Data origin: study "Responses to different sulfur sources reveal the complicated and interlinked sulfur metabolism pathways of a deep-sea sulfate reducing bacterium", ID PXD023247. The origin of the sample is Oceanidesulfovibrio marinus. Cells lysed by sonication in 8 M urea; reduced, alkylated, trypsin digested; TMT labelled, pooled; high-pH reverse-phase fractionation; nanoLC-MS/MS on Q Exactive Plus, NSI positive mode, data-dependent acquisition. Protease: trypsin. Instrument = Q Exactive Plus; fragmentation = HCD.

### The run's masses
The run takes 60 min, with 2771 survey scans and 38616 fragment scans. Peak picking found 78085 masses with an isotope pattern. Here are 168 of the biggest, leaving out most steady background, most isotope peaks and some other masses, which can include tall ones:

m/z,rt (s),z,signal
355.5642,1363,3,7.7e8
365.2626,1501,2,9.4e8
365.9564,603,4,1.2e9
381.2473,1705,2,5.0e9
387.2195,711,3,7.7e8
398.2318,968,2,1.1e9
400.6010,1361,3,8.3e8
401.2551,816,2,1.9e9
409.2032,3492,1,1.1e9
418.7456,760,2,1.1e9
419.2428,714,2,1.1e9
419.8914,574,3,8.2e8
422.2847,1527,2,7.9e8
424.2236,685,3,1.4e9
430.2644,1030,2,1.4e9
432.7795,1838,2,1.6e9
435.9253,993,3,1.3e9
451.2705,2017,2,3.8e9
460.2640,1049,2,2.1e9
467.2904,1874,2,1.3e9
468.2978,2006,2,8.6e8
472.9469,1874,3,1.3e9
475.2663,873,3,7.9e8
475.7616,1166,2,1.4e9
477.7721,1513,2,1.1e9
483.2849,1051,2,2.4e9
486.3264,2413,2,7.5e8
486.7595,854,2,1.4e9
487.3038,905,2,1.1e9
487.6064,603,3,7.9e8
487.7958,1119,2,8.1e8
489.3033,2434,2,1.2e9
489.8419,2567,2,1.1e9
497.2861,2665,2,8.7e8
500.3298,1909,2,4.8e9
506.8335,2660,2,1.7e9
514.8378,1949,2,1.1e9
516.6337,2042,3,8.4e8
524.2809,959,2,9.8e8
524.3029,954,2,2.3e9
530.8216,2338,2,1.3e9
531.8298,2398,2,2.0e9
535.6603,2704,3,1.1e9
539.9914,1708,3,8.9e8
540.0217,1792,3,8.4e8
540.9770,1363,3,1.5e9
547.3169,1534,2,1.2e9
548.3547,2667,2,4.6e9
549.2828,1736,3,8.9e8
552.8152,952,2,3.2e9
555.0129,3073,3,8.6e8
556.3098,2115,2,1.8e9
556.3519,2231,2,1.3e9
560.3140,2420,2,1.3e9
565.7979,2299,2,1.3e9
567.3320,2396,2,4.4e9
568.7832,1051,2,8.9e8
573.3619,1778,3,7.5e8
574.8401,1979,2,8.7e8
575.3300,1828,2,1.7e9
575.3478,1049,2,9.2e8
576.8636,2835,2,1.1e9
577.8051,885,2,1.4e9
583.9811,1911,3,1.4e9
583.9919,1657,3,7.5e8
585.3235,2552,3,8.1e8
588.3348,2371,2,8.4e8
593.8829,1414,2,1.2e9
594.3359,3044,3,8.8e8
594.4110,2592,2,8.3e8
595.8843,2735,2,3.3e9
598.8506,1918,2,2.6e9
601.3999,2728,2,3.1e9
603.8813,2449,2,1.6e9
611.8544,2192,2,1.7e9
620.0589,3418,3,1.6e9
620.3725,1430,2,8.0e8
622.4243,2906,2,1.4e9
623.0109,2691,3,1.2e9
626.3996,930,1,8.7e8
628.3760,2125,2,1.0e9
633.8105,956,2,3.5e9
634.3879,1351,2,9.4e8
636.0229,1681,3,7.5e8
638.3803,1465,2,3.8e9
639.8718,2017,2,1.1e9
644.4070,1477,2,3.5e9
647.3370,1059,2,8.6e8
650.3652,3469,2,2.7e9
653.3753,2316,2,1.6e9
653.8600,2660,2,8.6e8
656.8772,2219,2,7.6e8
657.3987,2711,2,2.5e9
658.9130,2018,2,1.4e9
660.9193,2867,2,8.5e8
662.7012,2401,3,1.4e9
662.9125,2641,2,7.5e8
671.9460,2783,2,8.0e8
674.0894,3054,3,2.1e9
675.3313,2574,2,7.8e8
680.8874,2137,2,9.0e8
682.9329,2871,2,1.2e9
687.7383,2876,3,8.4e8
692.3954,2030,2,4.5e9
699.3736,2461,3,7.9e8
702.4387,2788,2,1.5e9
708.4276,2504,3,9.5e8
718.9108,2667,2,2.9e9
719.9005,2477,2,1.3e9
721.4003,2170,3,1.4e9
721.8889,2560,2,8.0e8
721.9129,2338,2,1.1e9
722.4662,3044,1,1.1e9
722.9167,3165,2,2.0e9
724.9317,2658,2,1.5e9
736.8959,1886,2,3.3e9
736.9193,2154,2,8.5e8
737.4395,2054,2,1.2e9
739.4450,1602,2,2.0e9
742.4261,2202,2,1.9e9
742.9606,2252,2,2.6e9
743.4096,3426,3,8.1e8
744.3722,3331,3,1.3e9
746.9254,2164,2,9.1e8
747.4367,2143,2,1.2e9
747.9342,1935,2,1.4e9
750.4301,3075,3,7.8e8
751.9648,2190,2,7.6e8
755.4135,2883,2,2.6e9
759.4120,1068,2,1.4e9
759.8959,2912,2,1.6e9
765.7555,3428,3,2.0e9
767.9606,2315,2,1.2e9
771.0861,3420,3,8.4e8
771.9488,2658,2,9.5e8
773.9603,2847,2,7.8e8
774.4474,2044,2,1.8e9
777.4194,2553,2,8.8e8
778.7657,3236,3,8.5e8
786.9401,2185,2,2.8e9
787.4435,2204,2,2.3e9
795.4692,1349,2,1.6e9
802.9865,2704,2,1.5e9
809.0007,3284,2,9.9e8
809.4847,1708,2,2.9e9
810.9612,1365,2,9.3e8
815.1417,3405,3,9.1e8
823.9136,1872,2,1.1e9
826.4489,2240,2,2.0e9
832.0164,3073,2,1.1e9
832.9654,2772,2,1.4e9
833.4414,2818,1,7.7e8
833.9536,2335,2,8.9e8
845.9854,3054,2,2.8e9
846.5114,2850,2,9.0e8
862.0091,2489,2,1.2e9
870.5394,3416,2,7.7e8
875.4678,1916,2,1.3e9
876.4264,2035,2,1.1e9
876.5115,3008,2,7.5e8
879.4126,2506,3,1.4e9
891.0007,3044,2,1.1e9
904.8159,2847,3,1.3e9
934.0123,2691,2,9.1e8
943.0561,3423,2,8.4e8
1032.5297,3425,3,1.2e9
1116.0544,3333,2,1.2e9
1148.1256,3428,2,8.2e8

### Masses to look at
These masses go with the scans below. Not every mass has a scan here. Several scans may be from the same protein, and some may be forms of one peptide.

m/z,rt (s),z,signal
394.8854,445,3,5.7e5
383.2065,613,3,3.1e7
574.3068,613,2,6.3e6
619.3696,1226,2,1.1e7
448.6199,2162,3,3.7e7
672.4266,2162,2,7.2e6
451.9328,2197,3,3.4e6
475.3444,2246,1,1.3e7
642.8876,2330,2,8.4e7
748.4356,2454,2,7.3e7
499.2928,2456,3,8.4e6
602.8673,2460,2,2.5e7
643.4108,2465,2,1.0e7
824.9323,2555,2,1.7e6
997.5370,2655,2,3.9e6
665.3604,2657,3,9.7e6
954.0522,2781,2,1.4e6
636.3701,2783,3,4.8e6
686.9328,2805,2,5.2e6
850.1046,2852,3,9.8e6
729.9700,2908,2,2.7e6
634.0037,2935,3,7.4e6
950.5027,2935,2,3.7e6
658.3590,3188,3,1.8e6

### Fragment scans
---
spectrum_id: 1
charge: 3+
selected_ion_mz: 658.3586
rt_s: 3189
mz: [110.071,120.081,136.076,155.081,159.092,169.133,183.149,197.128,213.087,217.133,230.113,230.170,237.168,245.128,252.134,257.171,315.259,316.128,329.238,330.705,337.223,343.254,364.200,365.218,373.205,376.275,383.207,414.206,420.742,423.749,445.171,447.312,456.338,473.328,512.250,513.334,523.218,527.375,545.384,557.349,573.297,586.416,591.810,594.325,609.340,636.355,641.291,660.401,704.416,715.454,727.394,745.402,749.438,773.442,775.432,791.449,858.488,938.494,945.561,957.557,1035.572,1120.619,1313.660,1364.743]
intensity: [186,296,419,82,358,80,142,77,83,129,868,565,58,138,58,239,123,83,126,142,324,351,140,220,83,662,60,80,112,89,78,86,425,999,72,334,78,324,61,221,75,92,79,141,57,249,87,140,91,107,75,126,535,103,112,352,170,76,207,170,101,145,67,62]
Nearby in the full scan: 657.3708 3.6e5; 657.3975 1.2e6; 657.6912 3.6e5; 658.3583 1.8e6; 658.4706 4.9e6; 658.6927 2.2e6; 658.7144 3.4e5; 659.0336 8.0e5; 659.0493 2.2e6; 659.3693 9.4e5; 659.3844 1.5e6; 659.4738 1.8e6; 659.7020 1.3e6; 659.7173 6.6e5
Peptide call: [TMT6plex]-VIDFSPFYDFHK[TMT6plex]
Confidence: 0.99
Ion assignments: 376.275 = y1+ +K[TMT6plex], 513.334 = y2+ +H, 257.171 = y2++, 660.401 = y3+ +F, 330.705 = y3++, 775.432 = y4+ +D, 938.494 = y5+ +Y, 591.810 = y7++ +PF, 329.238 = b1+ +[TMT6plex]-V, 557.349 = b3+ +ID, 704.416 = b4+ +F, 791.449 = b5+ +S, 1035.572 = b7+ +PF, 1313.660 = b9+ +YD, 773.442 = b5-H2O+, 523.218 = internal PFYD, 110.071 = imm(H), 120.081 = imm(F), 136.076 = imm(Y), 230.170 = tag ion

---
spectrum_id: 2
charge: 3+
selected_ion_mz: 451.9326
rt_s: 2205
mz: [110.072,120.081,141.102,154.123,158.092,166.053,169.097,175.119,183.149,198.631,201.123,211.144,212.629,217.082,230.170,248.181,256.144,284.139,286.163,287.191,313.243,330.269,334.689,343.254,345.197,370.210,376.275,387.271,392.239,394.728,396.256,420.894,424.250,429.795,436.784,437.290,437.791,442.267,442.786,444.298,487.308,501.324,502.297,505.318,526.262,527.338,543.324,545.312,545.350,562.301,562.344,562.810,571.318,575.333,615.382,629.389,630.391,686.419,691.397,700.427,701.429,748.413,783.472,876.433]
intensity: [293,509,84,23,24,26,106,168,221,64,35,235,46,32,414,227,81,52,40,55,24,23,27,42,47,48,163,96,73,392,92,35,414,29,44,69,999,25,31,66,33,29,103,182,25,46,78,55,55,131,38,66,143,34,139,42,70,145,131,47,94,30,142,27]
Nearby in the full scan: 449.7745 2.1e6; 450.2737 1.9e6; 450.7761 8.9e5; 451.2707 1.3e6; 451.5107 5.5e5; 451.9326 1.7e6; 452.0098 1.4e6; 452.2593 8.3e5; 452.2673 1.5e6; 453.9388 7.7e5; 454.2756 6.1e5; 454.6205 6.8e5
Peptide call: [TMT6plex]-GHFPAIDVLR
Confidence: 0.99
Ion assignments: 175.119 = y1+ +R, 387.271 = y3+ +VL, 502.297 = y4+ +D, 615.382 = y5+ +I, 686.419 = y6+ +A, 783.472 = y7+ +P, 392.239 = y7++, 287.191 = b1+ +[TMT6plex]-G, 424.250 = b2+ +H, 212.629 = b2++, 571.318 = b3+ +F, 286.163 = b3++, 334.689 = b4++ +P, 370.210 = b5++ +A, 158.092 = y1-NH3+, 396.256 = a2+, 543.324 = a3+, 110.072 = imm(H), 120.081 = imm(F), 230.170 = tag ion

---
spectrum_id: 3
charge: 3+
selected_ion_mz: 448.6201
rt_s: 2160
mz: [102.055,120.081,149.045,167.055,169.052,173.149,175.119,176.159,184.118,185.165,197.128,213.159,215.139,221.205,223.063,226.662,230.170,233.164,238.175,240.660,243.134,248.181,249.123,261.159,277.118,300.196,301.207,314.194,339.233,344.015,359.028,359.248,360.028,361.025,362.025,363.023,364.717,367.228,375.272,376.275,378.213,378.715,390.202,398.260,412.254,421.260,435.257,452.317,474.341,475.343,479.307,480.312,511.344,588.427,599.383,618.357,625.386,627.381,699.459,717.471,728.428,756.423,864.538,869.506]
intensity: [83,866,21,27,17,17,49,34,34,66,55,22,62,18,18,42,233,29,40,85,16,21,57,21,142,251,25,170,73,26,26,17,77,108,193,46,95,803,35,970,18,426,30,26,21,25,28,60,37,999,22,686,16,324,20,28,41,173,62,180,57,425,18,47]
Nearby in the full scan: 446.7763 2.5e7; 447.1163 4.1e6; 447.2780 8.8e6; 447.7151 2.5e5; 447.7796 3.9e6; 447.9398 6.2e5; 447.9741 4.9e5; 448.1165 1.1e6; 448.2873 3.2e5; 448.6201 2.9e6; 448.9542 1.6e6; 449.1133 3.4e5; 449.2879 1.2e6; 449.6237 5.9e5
Peptide call: [TMT6plex]-HIFEIVK[TMT6plex]
Confidence: 0.99
Ion assignments: 376.275 = y1+ +K[TMT6plex], 475.343 = y2+ +V, 238.175 = y2++, 588.427 = y3+ +I, 717.471 = y4+ +E, 864.538 = y5+ +F, 367.228 = b1+ +[TMT6plex]-H, 184.118 = b1++, 480.312 = b2+ +I, 240.660 = b2++, 627.381 = b3+ +F, 314.194 = b3++, 756.423 = b4+ +E, 378.715 = b4++, 869.506 = b5+ +I, 435.257 = b5++, 359.248 = y1-NH3+, 699.459 = y4-H2O+, 339.233 = a1+, 452.317 = a2+, 599.383 = a3+, 728.428 = a4+, 185.165 = internal IV-CO, 213.159 = internal IV, 215.139 = internal EI-CO, 233.164 = internal IF-CO, 243.134 = internal EI, 249.123 = internal FE-CO, 261.159 = internal IF, 277.118 = internal FE, 390.202 = internal IFE, 102.055 = imm(E), 120.081 = imm(F), 230.170 = tag ion

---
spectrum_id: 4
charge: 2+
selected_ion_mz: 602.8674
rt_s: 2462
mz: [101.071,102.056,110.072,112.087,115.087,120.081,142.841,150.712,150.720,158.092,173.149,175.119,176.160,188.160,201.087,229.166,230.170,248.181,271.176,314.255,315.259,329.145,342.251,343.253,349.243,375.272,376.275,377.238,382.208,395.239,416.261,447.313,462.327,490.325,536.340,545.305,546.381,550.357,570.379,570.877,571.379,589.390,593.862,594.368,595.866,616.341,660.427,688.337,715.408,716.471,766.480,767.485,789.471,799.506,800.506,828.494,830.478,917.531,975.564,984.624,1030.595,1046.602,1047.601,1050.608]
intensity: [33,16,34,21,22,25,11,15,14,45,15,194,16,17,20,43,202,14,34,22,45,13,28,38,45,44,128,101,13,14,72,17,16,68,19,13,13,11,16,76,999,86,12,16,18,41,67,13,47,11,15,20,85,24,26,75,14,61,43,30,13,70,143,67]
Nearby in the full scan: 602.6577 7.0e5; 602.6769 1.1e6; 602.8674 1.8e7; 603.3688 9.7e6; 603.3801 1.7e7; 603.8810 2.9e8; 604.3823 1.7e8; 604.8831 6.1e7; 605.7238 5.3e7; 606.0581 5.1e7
Peptide call: [TMT6plex]-FLVAEQLR
Confidence: 0.99
Ion assignments: 175.119 = y1+ +R, 416.261 = y3+ +QL, 545.305 = y4+ +E, 616.341 = y5+ +A, 715.408 = y6+ +V, 828.494 = y7+ +L, 377.238 = b1+ +[TMT6plex]-F, 490.325 = b2+ +L, 589.390 = b3+ +V, 660.427 = b4+ +A, 789.471 = b5+ +E, 917.531 = b6+ +Q, 158.092 = y1-NH3+, 271.176 = y2-NH3+, 571.379 = b3-H2O+, 349.243 = a1+, 462.327 = a2+, 593.862 = precursor-H2O++, 201.087 = internal AE, 329.145 = internal AEQ, 101.071 = imm(Q), 102.056 = imm(E), 112.087 = imm(R-NH3), 120.081 = imm(F), 230.170 = tag ion, 594.368 = precursor-H2O++ M+1

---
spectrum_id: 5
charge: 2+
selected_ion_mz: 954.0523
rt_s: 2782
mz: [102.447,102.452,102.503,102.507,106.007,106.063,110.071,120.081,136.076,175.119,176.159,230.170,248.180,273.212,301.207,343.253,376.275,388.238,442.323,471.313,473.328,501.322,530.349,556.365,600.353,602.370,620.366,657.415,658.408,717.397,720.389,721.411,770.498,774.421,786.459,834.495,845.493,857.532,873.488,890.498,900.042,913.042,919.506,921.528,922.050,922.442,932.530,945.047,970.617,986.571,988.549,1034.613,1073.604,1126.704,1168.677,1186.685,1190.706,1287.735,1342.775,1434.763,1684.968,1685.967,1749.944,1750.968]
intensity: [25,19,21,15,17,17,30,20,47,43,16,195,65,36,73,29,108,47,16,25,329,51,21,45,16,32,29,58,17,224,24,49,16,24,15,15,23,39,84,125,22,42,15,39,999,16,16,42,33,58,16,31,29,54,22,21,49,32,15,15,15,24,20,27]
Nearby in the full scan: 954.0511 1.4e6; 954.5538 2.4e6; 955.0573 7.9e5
Peptide call: [TMT6plex]-ASLTDGVLSITM[Oxidation]PK[TMT6plex]
Confidence: 0.99
Ion assignments: 376.275 = y1+ +K[TMT6plex], 473.328 = y2+ +P, 620.366 = y3+ +M[Oxidation], 721.411 = y4+ +T, 834.495 = y5+ +I, 921.528 = y6+ +S, 1034.613 = y7+ +L, 1190.706 = y9+ +GV, 301.207 = b1+ +[TMT6plex]-A, 388.238 = b2+ +S, 501.322 = b3+ +L, 602.370 = b4+ +T, 717.397 = b5+ +D, 774.421 = b6+ +G, 873.488 = b7+ +V, 986.571 = b8+ +L, 1073.604 = b9+ +S, 1186.685 = b10+ +I, 1287.735 = b11+ +T, 1434.763 = b12+ +M[Oxidation], 556.365 = y3-CH4SO+, 657.415 = y4-CH4SO+, 770.498 = y5-CH4SO+, 857.532 = y6-CH4SO+, 970.617 = y7-CH4SO+, 1126.704 = y9-CH4SO+, 1342.775 = y11-CH4SO+, 1168.677 = b10-H2O+, 273.212 = a1+, 845.493 = a7+, 922.050 = precursor-CH4SO++, 945.047 = precursor-H2O++, 230.170 = tag ion

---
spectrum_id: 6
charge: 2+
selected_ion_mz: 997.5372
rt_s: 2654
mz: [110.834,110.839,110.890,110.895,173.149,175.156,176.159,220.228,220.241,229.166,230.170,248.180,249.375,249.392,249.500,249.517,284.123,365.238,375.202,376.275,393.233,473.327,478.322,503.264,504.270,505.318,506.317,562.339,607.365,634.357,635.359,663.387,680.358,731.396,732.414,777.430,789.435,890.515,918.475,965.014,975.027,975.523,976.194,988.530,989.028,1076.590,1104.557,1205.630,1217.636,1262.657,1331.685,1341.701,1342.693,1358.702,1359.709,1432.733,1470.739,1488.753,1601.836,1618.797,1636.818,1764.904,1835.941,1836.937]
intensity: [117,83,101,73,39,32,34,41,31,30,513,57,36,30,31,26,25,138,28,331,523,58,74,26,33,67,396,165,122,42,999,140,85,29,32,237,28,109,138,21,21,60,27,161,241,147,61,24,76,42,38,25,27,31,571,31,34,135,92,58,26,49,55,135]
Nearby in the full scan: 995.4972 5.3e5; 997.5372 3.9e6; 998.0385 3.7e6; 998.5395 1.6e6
Peptide call: [TMT6plex]-YIEPGEWINTGEK[TMT6plex]
Confidence: 0.99
Ion assignments: 376.275 = y1+ +K[TMT6plex], 505.318 = y2+ +E, 562.339 = y3+ +G, 663.387 = y4+ +T, 777.430 = y5+ +N, 890.515 = y6+ +I, 1076.590 = y7+ +W, 1205.630 = y8+ +E, 1262.657 = y9+ +G, 1359.709 = y10+ +P, 680.358 = y10++, 1488.753 = y11+ +E, 1601.836 = y12+ +I, 393.233 = b1+ +[TMT6plex]-Y, 506.317 = b2+ +I, 635.359 = b3+ +E, 732.414 = b4+ +P, 789.435 = b5+ +G, 918.475 = b6+ +E, 1104.557 = b7+ +W, 1217.636 = b8+ +I, 1331.685 = b9+ +N, 1432.733 = b10+ +T, 1618.797 = b12+ +GE, 1341.701 = y10-H2O+, 1342.693 = y10-NH3+, 1470.739 = y11-H2O+, 365.238 = a1+, 478.322 = a2+, 607.365 = a3+, 988.530 = precursor-H2O++, 989.028 = precursor-NH3++, 284.123 = internal EPG, 230.170 = tag ion

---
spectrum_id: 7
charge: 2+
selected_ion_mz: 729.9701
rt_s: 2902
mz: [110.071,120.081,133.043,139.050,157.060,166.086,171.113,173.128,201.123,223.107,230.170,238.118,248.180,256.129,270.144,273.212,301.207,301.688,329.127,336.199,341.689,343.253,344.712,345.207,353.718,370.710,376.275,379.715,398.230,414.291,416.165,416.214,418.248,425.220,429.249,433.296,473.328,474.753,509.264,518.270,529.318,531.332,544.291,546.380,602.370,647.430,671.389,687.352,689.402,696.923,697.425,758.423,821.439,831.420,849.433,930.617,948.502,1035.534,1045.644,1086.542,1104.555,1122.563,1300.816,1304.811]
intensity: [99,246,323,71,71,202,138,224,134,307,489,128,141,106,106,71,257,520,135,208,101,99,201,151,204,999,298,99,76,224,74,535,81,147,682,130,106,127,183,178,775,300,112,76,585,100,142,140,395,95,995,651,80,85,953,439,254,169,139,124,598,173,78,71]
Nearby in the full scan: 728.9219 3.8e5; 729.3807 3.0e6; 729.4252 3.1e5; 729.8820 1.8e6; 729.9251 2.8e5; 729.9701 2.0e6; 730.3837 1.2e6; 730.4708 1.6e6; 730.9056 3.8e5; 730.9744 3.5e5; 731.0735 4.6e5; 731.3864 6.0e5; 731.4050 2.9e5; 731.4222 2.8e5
Peptide call: [TMT6plex]-AIN[Deamidated]GLLTLGK[TMT6plex]
Confidence: 0.99
Ion assignments: 376.275 = y1+ +K[TMT6plex], 433.296 = y2+ +G, 546.380 = y3+ +L, 647.430 = y4+ +T, 930.617 = y7+ +GLL, 1045.644 = y8+ +N[Deamidated], 301.207 = b1+ +[TMT6plex]-A, 414.291 = b2+ +I, 529.318 = b3+ +N[Deamidated], 273.212 = a1+, 230.170 = tag ion

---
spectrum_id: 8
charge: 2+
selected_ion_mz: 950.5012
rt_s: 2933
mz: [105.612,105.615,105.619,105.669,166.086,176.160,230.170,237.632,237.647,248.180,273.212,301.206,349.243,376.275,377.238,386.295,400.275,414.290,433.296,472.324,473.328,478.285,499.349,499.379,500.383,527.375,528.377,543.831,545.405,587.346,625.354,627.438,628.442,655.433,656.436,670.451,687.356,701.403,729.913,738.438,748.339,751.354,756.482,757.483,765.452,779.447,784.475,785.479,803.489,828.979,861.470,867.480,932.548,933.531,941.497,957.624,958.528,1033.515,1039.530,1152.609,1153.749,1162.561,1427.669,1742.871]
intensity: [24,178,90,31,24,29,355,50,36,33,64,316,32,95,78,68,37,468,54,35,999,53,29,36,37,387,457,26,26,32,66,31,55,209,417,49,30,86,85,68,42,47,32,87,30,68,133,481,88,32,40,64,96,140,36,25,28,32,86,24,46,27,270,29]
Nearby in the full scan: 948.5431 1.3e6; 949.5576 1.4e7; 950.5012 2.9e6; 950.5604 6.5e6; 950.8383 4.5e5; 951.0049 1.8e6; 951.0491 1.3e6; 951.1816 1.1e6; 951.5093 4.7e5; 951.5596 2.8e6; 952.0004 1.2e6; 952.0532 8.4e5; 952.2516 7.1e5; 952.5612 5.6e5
Peptide call: [TMT6plex]-FTFIEGDIC[Carbamidomethyl]DPK[TMT6plex]
Confidence: 0.99
Ion assignments: 376.275 = y1+ +K[TMT6plex], 473.328 = y2+ +P, 861.470 = y5+ +IC[Carbamidomethyl]D, 1033.515 = y7+ +GD, 1162.561 = y8+ +E, 377.238 = b1+ +[TMT6plex]-F, 478.285 = b2+ +T, 625.354 = b3+ +F, 738.438 = b4+ +I, 867.480 = b5+ +E, 1039.530 = b7+ +GD, 1152.609 = b8+ +I, 1427.669 = b10+ +C[Carbamidomethyl]D, 349.243 = a1+, 941.497 = precursor-H2O++, 230.170 = tag ion

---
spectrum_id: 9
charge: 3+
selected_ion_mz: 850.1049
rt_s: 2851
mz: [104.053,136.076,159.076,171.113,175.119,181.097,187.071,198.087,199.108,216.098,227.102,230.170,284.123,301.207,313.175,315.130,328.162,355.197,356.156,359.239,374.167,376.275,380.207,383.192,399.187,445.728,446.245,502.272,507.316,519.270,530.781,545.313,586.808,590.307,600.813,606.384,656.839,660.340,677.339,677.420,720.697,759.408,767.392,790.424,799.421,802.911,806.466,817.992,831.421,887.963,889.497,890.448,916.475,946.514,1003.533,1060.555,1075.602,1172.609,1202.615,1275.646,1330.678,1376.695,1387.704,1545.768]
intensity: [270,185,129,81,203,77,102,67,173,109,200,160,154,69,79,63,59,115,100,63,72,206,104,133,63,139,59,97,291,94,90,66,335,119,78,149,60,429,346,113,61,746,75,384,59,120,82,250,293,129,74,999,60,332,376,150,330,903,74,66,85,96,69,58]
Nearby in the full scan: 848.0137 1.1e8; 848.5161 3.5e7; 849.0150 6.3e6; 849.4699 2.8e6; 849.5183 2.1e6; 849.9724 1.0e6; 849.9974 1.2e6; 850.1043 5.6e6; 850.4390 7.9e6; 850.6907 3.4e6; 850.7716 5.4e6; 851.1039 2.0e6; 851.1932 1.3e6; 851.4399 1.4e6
Peptide call: [TMT6plex]-SEVDVMIGTGGTPEGVLSAC[Carbamidomethyl]AIR
Confidence: 0.99
Ion assignments: 175.119 = y1+ +R, 359.239 = y3+ +AI, 519.270 = y4+ +C[Carbamidomethyl], 590.307 = y5+ +A, 677.339 = y6+ +S, 790.424 = y7+ +L, 889.497 = y8+ +V, 946.514 = y9+ +G, 1172.609 = y11+ +PE, 586.808 = y11++, 1330.678 = y13+ +GT, 1387.704 = y14+ +G, 1545.768 = y16+ +GT, 446.245 = b2+ +[TMT6plex]-SE, 545.313 = b3+ +V, 660.340 = b4+ +D, 759.408 = b5+ +V, 890.448 = b6+ +M, 1003.533 = b7+ +I, 1060.555 = b8+ +G, 1275.646 = b11+ +TGG, 1376.695 = b12+ +T, 656.839 = y13-H2O++, 159.076 = internal GT, 171.113 = internal IG, 181.097 = internal TP-H2O, 187.071 = internal EG, 198.087 = internal GTG-H2O, 199.108 = internal TP, 216.098 = internal GTG, 227.102 = internal PE, 284.123 = internal PEG, 383.192 = internal PEGV, 104.053 = imm(M), 230.170 = tag ion
Probable second peptide in the scan: [TMT6plex]-VFVGM[Oxidation]LHGGTGTMAGLGEQAYPTAEAVMK[TMT6plex]/4 at m/z 850.19, with 376.275 = y1+, 507.316 = y2+, 606.384 = y3+, 677.420 = y4+, 806.466 = y5+, 1075.602 = y8+

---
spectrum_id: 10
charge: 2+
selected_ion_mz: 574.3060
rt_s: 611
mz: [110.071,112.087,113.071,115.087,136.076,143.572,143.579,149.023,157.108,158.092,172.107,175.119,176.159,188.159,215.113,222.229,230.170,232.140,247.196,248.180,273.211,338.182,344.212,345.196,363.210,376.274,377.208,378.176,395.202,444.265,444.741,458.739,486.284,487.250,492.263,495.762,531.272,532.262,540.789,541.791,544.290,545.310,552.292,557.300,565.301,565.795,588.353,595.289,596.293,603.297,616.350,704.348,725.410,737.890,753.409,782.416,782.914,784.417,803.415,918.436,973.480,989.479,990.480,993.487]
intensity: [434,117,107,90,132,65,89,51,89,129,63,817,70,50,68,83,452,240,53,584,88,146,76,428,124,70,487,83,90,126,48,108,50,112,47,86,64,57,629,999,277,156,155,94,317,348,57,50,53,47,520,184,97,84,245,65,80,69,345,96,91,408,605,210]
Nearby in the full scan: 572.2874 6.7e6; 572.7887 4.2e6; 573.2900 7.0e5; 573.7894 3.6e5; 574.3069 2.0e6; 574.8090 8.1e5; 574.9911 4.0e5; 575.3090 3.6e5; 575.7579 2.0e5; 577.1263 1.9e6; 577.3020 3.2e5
Peptide call: [TMT6plex]-DVTAHYGR
Confidence: 0.99
Ion assignments: 175.119 = y1+ +R, 232.140 = y2+ +G, 395.202 = y3+ +Y, 532.262 = y4+ +H, 603.297 = y5+ +A, 704.348 = y6+ +T, 803.415 = y7+ +V, 345.196 = b1+ +[TMT6plex]-D, 444.265 = b2+ +V, 545.310 = b3+ +T, 616.350 = b4+ +A, 753.409 = b5+ +H, 377.208 = b5++, 458.739 = b6++ +Y, 487.250 = b7++ +G, 157.108 = y1-H2O+, 158.092 = y1-NH3+, 215.113 = y2-NH3+, 378.176 = y3-NH3+, 588.353 = a4+, 725.410 = a5+, 565.301 = precursor-H2O++, 565.795 = precursor-NH3++, 110.071 = imm(H), 112.087 = imm(R-NH3), 136.076 = imm(Y), 230.170 = tag ion

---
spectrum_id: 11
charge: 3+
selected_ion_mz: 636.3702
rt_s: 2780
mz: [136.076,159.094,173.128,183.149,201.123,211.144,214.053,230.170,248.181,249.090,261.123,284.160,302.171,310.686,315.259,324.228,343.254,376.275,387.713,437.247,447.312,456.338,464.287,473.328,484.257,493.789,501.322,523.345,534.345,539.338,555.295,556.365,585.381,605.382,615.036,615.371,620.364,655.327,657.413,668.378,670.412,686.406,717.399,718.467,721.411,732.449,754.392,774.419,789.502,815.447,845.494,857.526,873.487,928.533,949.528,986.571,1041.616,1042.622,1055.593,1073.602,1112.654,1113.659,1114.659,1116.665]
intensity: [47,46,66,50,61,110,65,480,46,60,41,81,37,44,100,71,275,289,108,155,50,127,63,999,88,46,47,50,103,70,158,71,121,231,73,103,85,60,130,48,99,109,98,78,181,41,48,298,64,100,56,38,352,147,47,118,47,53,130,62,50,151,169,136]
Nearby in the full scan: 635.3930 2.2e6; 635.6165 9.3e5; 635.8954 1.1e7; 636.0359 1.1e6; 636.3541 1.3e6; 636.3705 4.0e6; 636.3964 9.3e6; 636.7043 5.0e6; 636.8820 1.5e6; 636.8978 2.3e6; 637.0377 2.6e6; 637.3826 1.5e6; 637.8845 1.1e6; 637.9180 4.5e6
The same neutral mass as scan 5, in a different charge state and at about the same time. Shared peaks include that scan's b6+, b7+, b8+, b9+, y1+, y2+, y3+ and y4+.
Peptide call: [TMT6plex]-ASLTDGVLSITM[Oxidation]PK[TMT6plex]
Confidence: 0.99
Ion assignments: 376.275 = y1+ +K[TMT6plex], 473.328 = y2+ +P, 620.364 = y3+ +M[Oxidation], 310.686 = y3++, 721.411 = y4+ +T, 501.322 = b3+ +[TMT6plex]-ASL, 717.399 = b5+ +TD, 774.419 = b6+ +G, 873.487 = b7+ +V, 986.571 = b8+ +L, 1073.602 = b9+ +S, 556.365 = y3-CH4SO+, 302.171 = y3-NH3++, 657.413 = y4-CH4SO+, 857.526 = y6-CH4SO+, 1055.593 = b9-H2O+, 845.494 = a7+, 615.036 = precursor-CH4SO+++, 230.170 = tag ion, 615.371 = precursor-CH4SO+++ M+1

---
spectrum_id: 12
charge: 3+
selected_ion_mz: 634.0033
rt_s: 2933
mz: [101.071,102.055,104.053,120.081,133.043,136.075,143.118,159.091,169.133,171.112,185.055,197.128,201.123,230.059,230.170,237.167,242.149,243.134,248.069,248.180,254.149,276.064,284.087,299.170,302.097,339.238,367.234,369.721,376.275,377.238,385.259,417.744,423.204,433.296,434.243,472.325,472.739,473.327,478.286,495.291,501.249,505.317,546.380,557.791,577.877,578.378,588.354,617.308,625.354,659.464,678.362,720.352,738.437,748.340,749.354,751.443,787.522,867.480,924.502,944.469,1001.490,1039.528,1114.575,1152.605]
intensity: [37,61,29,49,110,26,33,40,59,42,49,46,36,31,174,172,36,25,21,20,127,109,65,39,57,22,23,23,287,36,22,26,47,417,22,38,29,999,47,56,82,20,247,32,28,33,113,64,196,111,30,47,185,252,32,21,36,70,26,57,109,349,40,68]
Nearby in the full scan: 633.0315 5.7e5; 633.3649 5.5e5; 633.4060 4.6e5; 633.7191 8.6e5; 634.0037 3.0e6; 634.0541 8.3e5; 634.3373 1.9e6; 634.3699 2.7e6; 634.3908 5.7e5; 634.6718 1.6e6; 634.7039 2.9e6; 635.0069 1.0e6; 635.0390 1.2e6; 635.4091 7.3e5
The same neutral mass as scan 8, in a different charge state and at about the same time. Recurring here: that scan's b2+, b3+, b4+, b5+, b7+, b8+, y1+ and y2+.
Peptide call: [TMT6plex]-FTFIEGDIC[Carbamidomethyl]DPK[TMT6plex]
Confidence: 0.99
Ion assignments: 376.275 = y1+ +K[TMT6plex], 473.327 = y2+ +P, 237.167 = y2++, 588.354 = y3+ +D, 377.238 = b1+ +[TMT6plex]-F, 478.286 = b2+ +T, 625.354 = b3+ +F, 738.437 = b4+ +I, 867.480 = b5+ +E, 924.502 = b6+ +G, 1039.528 = b7+ +D, 1152.605 = b8+ +I, 243.134 = internal IE, 248.069 = internal C[Carbamidomethyl]D-CO, 276.064 = internal C[Carbamidomethyl]D, 284.087 = internal EGD-H2O, 302.097 = internal EGD, 102.055 = imm(E), 120.081 = imm(F), 133.043 = imm(C(cam)), 230.170 = tag ion
Probable second peptide in the scan: [TMT6plex]-GGESGMPVGLQLIGK[TMT6plex]/3 at m/z 634.37, with 433.296 = y2+, 546.380 = y3+, 617.308 = b5+, 659.464 = y4+, 787.522 = y5+, 944.469 = b8+, 1001.490 = b9+, 1114.575 = b10+

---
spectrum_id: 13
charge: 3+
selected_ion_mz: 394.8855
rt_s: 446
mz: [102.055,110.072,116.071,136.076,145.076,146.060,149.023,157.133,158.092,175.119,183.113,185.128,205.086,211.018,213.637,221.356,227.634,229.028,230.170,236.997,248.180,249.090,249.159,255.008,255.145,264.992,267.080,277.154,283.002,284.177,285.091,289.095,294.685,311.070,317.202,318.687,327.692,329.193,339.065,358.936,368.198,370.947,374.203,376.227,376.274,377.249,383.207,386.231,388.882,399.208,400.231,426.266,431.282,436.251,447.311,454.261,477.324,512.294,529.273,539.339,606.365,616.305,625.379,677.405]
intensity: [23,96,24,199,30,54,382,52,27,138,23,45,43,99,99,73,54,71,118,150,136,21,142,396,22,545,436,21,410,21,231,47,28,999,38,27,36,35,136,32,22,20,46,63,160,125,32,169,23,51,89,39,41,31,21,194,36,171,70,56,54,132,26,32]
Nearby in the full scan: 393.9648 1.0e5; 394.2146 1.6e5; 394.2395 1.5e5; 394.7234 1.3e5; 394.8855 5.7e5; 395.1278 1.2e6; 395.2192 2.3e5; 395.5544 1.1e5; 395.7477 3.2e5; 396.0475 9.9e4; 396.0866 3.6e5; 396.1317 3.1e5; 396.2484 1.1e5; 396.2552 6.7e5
Peptide call: [TMT6plex]-SHLSEAGPR
Confidence: 0.99
Ion assignments: 175.119 = y1+ +R, 329.193 = y3+ +GP, 400.231 = y4+ +A, 529.273 = y5+ +E, 616.305 = y6+ +S, 317.202 = b1+ +[TMT6plex]-S, 454.261 = b2+ +H, 227.634 = b2++, 284.177 = b3++ +L, 327.692 = b4++ +S, 158.092 = y1-NH3+, 255.145 = y2-NH3+, 383.207 = y4-NH3+, 436.251 = b2-H2O+, 318.687 = b4-H2O++, 426.266 = a2+, 388.882 = precursor-H2O+++, 102.055 = imm(E), 110.072 = imm(H), 230.170 = tag ion

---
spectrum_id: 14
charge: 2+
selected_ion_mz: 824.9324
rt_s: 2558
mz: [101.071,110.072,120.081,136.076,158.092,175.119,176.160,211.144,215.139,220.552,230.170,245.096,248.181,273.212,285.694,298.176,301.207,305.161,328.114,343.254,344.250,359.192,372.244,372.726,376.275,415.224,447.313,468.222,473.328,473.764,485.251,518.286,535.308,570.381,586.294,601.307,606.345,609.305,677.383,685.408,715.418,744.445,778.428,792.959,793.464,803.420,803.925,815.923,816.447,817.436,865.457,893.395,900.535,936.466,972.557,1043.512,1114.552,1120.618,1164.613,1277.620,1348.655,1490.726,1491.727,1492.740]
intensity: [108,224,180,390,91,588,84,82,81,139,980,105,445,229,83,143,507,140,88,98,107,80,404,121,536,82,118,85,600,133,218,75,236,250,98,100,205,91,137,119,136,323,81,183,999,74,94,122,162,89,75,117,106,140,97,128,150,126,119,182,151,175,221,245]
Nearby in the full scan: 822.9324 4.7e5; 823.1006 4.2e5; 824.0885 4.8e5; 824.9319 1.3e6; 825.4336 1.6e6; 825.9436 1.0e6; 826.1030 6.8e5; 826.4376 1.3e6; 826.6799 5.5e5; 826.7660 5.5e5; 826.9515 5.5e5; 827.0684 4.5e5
Peptide call: [TMT6plex]-AAYAATSVAEYFR
Confidence: 0.99
Ion assignments: 175.119 = y1+ +R, 485.251 = y3+ +YF, 1043.512 = y9+, 1114.552 = y10+ +A, 1277.620 = y11+ +Y, 1348.655 = y12+ +A, 301.207 = b1+ +[TMT6plex]-A, 372.244 = b2+ +A, 535.308 = b3+ +Y, 606.345 = b4+ +A, 677.383 = b5+ +A, 778.428 = b6+ +T, 865.457 = b7+ +S, 1164.613 = b10+ +VAE, 158.092 = y1-NH3+, 305.161 = y2-NH3+, 468.222 = y3-NH3+, 273.212 = a1+, 344.250 = a2+, 815.923 = precursor-H2O++, 359.192 = internal ATSV, 120.081 = imm(F), 136.076 = imm(Y), 230.170 = tag ion

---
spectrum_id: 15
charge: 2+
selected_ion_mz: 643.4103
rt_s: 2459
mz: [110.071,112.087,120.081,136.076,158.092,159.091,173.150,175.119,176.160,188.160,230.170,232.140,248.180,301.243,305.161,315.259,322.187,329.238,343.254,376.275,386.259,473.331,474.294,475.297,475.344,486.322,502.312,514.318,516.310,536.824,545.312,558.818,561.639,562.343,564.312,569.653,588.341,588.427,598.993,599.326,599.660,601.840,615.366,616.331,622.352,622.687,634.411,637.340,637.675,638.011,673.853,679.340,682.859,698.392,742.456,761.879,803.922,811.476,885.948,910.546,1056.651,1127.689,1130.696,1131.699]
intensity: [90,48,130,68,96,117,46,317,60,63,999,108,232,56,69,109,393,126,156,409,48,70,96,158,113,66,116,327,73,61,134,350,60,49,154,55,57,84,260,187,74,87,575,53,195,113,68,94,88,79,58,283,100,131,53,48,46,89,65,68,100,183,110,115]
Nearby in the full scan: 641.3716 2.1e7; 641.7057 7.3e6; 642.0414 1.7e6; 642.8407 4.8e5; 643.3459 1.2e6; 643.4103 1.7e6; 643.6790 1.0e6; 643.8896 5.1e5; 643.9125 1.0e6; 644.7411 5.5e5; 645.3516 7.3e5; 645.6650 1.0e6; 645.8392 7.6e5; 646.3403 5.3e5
Peptide call: unidentified

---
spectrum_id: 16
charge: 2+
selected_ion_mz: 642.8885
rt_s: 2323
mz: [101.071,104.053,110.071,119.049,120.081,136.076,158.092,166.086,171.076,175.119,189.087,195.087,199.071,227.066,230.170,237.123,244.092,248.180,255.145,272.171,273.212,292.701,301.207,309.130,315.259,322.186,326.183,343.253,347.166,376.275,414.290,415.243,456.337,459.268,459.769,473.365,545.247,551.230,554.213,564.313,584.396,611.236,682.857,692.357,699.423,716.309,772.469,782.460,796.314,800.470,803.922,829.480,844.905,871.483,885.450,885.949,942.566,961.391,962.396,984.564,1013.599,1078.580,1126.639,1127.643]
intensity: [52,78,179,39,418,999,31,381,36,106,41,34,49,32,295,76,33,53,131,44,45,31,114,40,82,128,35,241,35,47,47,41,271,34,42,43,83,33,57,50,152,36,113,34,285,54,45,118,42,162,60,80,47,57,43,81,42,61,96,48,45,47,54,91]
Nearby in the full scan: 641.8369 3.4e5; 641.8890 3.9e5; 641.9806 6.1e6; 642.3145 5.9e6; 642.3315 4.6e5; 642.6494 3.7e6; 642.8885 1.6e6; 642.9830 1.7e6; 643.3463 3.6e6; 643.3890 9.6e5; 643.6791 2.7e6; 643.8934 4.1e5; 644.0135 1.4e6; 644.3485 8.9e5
Peptide call: [TMT6plex]-AIC[Carbamidomethyl]VVGLAPR
Confidence: 0.90
Ion assignments: 175.119 = y1+ +R, 272.171 = y2+ +P, 871.483 = y8+, 984.564 = y9+ +I, 301.207 = b1+ +[TMT6plex]-A, 414.290 = b2+ +I, 829.480 = b6+, 942.566 = b7+ +L, 1013.599 = b8+ +A, 158.092 = y1-NH3+, 255.145 = y2-NH3+, 326.183 = y3-NH3+, 273.212 = a1+, 230.170 = tag ion

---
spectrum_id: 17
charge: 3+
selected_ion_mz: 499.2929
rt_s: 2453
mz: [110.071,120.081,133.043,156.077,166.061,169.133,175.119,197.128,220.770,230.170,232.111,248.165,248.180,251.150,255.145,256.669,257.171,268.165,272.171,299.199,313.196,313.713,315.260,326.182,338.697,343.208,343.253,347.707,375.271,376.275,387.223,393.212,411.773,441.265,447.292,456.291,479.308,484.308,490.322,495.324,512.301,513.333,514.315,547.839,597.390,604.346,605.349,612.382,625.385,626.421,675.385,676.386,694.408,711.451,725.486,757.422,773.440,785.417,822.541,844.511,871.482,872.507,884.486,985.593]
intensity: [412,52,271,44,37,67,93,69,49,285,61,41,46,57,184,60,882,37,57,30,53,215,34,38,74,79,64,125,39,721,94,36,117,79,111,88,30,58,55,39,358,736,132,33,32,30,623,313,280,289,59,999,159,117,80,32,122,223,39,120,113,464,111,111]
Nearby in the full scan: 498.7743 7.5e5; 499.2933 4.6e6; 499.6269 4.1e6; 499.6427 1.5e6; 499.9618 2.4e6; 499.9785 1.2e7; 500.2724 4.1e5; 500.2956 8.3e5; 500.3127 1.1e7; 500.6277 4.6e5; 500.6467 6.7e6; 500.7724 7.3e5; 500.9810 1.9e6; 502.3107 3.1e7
Relative to scan 16, this peptide measures about 211.09 Da heavier. The peaks in common include that scan's y1+, y2+ and y8+. Shifted by that mass: scan 16's b1+ to 512.301 (b3+ here), b2+ to 625.385 (b4+ here).
Peptide call: [TMT6plex]-PNAIC[Carbamidomethyl]VVGLAPR
Confidence: 0.99
Ion assignments: 175.119 = y1+ +R, 272.171 = y2+ +P, 343.208 = y3+ +A, 456.291 = y4+ +L, 612.382 = y6+ +VG, 711.451 = y7+ +V, 871.482 = y8+ +C[Carbamidomethyl], 441.265 = b2+ +[TMT6plex]-PN, 512.301 = b3+ +A, 625.385 = b4+ +I, 785.417 = b5+ +C[Carbamidomethyl], 884.486 = b6+ +V, 255.145 = y2-NH3+, 326.182 = y3-NH3+, 484.308 = a3+, 597.390 = a4+, 757.422 = a5+, 133.043 = imm(C(cam)), 230.170 = tag ion

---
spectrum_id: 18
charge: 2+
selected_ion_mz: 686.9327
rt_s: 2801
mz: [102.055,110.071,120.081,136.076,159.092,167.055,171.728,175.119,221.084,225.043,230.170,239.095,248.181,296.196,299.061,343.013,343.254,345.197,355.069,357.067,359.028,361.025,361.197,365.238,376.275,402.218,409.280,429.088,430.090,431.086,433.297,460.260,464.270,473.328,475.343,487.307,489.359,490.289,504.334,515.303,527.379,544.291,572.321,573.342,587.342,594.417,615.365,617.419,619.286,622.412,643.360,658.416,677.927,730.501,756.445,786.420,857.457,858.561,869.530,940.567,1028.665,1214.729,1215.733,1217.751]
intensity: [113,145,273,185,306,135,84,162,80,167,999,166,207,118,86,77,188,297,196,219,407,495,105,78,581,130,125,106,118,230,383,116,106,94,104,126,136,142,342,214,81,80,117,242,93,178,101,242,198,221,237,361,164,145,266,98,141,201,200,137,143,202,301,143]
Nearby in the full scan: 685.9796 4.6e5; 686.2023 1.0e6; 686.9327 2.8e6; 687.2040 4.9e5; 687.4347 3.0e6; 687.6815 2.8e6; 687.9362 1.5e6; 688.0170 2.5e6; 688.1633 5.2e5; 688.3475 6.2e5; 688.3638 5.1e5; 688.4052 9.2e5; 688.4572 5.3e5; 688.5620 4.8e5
Peptide call: [TMT6plex]-DGLGALLAGK[TMT6plex]
Confidence: 0.99
Ion assignments: 376.275 = y1+ +K[TMT6plex], 433.297 = y2+ +G, 504.334 = y3+ +A, 617.419 = y4+ +L, 730.501 = y5+ +L, 858.561 = y7+ +GA, 1028.665 = y9+ +GL, 345.197 = b1+ +[TMT6plex]-D, 402.218 = b2+ +G, 515.303 = b3+ +L, 572.321 = b4+ +G, 643.360 = b5+ +A, 756.445 = b6+ +L, 869.530 = b7+ +L, 940.567 = b8+ +A, 487.307 = a3+, 615.365 = a5+, 677.927 = precursor-H2O++, 230.170 = tag ion
Probable second peptide in the scan: [TMT6plex]-DAQLEAWSQALPESMR/3 at m/z 687.68, with 175.119 = y1+, 544.291 = b3+, 619.286 = y5+, 786.420 = b5+, 857.457 = b6+

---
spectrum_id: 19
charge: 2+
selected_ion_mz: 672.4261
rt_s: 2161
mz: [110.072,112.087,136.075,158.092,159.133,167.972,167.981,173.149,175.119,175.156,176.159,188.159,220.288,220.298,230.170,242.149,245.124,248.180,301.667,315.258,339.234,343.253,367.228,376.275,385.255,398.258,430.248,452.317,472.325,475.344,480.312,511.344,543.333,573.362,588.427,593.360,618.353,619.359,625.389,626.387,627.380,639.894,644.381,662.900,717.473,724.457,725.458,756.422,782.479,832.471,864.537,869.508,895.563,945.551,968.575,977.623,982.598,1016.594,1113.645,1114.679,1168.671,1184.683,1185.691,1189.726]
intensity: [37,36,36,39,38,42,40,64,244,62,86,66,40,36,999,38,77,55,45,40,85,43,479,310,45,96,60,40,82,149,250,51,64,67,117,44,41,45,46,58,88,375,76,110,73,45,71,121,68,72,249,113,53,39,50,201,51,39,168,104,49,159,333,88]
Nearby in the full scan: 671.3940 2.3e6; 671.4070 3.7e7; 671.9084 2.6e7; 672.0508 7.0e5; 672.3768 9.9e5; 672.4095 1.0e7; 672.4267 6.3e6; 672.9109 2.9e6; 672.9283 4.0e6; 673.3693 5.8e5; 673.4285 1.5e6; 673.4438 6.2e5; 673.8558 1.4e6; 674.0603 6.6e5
Same neutral mass as scan 3, at another charge and at about the same time. Shared peaks include scan 3's b3+, b4+, b5+, y1+, y2+, y3+, y4+ and y5+.
Peptide call: [TMT6plex]-HIFEIVK[TMT6plex]
Confidence: 0.99
Ion assignments: 376.275 = y1+ +K[TMT6plex], 475.344 = y2+ +V, 588.427 = y3+ +I, 717.473 = y4+ +E, 864.537 = y5+ +F, 977.623 = y6+ +I, 367.228 = b1+ +[TMT6plex]-H, 480.312 = b2+ +I, 627.380 = b3+ +F, 756.422 = b4+ +E, 869.508 = b5+ +I, 968.575 = b6+ +V, 339.234 = a1+, 452.317 = a2+, 110.072 = imm(H), 230.170 = tag ion

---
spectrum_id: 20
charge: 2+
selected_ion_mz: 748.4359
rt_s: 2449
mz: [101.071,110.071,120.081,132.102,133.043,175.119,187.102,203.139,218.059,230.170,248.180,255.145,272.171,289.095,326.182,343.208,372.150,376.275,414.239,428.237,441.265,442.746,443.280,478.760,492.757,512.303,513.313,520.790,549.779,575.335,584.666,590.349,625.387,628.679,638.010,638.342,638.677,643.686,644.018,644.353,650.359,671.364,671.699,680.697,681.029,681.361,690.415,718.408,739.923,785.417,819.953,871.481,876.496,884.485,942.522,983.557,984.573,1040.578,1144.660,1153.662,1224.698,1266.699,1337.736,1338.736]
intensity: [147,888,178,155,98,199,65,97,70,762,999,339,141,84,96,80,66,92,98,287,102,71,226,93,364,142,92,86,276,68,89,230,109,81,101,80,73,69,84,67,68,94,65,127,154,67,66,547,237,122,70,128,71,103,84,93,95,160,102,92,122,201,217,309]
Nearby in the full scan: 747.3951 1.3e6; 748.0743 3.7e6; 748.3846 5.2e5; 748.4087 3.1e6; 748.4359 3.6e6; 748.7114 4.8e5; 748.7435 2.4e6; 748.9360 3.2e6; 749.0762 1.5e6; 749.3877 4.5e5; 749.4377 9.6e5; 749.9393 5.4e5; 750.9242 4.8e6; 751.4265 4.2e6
Same neutral mass as scan 17, at another charge and at about the same time. The peaks in common include that scan's b3+, b4+, b5+, b6+, y1+, y2+, y3+ and y8+.
Peptide call: [TMT6plex]-PNAIC[Carbamidomethyl]VVGLAPR
Confidence: 0.99
Ion assignments: 175.119 = y1+ +R, 272.171 = y2+ +P, 343.208 = y3+ +A, 513.313 = y5+ +GL, 871.481 = y8+ +C[Carbamidomethyl]VV, 984.573 = y9+ +I, 441.265 = b2+ +[TMT6plex]-PN, 512.303 = b3+ +A, 625.387 = b4+ +I, 785.417 = b5+ +C[Carbamidomethyl], 884.485 = b6+ +V, 983.557 = b7+ +V, 1040.578 = b8+ +G, 1153.662 = b9+ +L, 1224.698 = b10+ +A, 255.145 = y2-NH3+, 326.182 = y3-NH3+, 739.923 = precursor-NH3++, 133.043 = imm(C(cam)), 230.170 = tag ion

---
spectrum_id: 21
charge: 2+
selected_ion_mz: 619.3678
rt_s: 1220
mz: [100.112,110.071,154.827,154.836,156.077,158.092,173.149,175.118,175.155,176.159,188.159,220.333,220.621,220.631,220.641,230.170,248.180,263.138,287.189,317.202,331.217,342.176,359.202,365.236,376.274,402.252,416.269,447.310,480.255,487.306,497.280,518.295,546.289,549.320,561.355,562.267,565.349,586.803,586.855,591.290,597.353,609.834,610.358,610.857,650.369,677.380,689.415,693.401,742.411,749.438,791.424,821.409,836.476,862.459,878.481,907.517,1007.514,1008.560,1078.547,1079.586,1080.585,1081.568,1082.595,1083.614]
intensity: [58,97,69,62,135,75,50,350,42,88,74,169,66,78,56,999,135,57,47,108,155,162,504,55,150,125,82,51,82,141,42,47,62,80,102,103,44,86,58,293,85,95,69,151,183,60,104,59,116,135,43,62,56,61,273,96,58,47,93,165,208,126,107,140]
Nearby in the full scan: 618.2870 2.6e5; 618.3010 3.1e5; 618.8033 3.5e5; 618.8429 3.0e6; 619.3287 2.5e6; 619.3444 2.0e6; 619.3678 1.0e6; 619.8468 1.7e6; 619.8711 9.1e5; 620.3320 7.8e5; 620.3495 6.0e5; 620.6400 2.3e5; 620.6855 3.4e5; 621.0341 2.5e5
Peptide call: [TMT6plex]-TAFQNAK[TMT6plex]
Confidence: 0.99
Ion assignments: 376.274 = y1+ +K[TMT6plex], 447.310 = y2+ +A, 561.355 = y3+ +N, 689.415 = y4+ +Q, 836.476 = y5+ +F, 907.517 = y6+ +A, 331.217 = b1+ +[TMT6plex]-T, 402.252 = b2+ +A, 549.320 = b3+ +F, 677.380 = b4+ +Q, 791.424 = b5+ +N, 862.459 = b6+ +A, 610.358 = precursor-H2O++, 610.857 = precursor-NH3++, 230.170 = tag ion

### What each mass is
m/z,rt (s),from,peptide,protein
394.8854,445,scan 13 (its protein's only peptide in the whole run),[TMT6plex]-SHLSEAGPR,thpR (rests on one peptide)
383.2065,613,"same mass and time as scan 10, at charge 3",[TMT6plex]-DVTAHYGR,ABC transporter ATP-binding protein (A0ABX6NH04)
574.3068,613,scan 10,[TMT6plex]-DVTAHYGR,ABC transporter ATP-binding protein (A0ABX6NH04)
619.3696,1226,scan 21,[TMT6plex]-TAFQNAK[TMT6plex],mannose-1-phosphate guanylyltransferase (A0ABX6NCU4)
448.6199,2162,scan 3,[TMT6plex]-HIFEIVK[TMT6plex],ABC transporter ATP-binding protein (A0ABX6NH04)
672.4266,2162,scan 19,[TMT6plex]-HIFEIVK[TMT6plex],ABC transporter ATP-binding protein (A0ABX6NH04)
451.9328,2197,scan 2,[TMT6plex]-GHFPAIDVLR,fliI
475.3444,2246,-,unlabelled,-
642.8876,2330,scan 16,[TMT6plex]-AIC[Carbamidomethyl]VVGLAPR,glpX
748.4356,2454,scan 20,[TMT6plex]-PNAIC[Carbamidomethyl]VVGLAPR,glpX
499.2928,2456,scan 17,[TMT6plex]-PNAIC[Carbamidomethyl]VVGLAPR,glpX
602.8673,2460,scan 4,[TMT6plex]-FLVAEQLR,mannose-1-phosphate guanylyltransferase (A0ABX6NCU4)
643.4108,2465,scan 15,unlabelled,-
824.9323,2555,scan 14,[TMT6plex]-AAYAATSVAEYFR,fliI
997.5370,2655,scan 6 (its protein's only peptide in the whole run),[TMT6plex]-YIEPGEWINTGEK[TMT6plex],Efflux RND transporter periplasmic adaptor subunit (A0ABX6NKD8) (rests on one peptide)
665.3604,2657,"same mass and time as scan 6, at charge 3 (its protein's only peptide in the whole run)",[TMT6plex]-YIEPGEWINTGEK[TMT6plex],Efflux RND transporter periplasmic adaptor subunit (A0ABX6NKD8) (rests on one peptide)
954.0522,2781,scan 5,[TMT6plex]-ASLTDGVLSITM[Oxidation]PK[TMT6plex],Hsp20/alpha crystallin family protein (A0A6P1ZIB0)
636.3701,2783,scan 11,[TMT6plex]-ASLTDGVLSITM[Oxidation]PK[TMT6plex],Hsp20/alpha crystallin family protein (A0A6P1ZIB0)
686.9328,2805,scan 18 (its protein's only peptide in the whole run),[TMT6plex]-DGLGALLAGK[TMT6plex],nadK (rests on one peptide)
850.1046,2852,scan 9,[TMT6plex]-SEVDVMIGTGGTPEGVLSAC[Carbamidomethyl]AIR,glpX
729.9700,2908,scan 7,[TMT6plex]-AIN[Deamidated]GLLTLGK[TMT6plex],fliI
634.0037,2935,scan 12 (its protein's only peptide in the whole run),[TMT6plex]-FTFIEGDIC[Carbamidomethyl]DPK[TMT6plex],SDR family oxidoreductase (A0ABX6NCK9) (rests on one peptide)
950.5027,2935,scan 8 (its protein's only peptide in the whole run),[TMT6plex]-FTFIEGDIC[Carbamidomethyl]DPK[TMT6plex],SDR family oxidoreductase (A0ABX6NCK9) (rests on one peptide)
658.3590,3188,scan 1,[TMT6plex]-VIDFSPFYDFHK[TMT6plex],Hsp20/alpha crystallin family protein (A0A6P1ZIB0)

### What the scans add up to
- Scans 1, 5 and 11: 2 peptides of Hsp20/alpha crystallin family protein (DQK91_13530, A0A6P1ZIB0). These scans cover residues 2-13 and 110-123 of its 135 residues.
- Scans 2, 7 and 14: 3 peptides of Flagellum-specific ATP synthase FliI (fliI, A0A6P1ZC09). These scans cover residues 151-160, 235-247 and 345-354 of its 439 residues.
- Scans 3, 10 and 19: 2 peptides of ABC transporter ATP-binding protein (E8L03_13500, A0ABX6NH04). These scans cover residues 16-23 and 182-188 of its 245 residues.
- Scans 4 and 21: 2 peptides of mannose-1-phosphate guanylyltransferase (E8L03_01180, A0ABX6NCU4). These scans cover residues 63-70 and 223-229 of its 478 residues.
- Scans 9, 16, 17 and 20: 3 peptides of Fructose-1,6-bisphosphatase (glpX, A0A6P1ZMW9). These scans cover residues 101-112 and 204-226 of its 327 residues.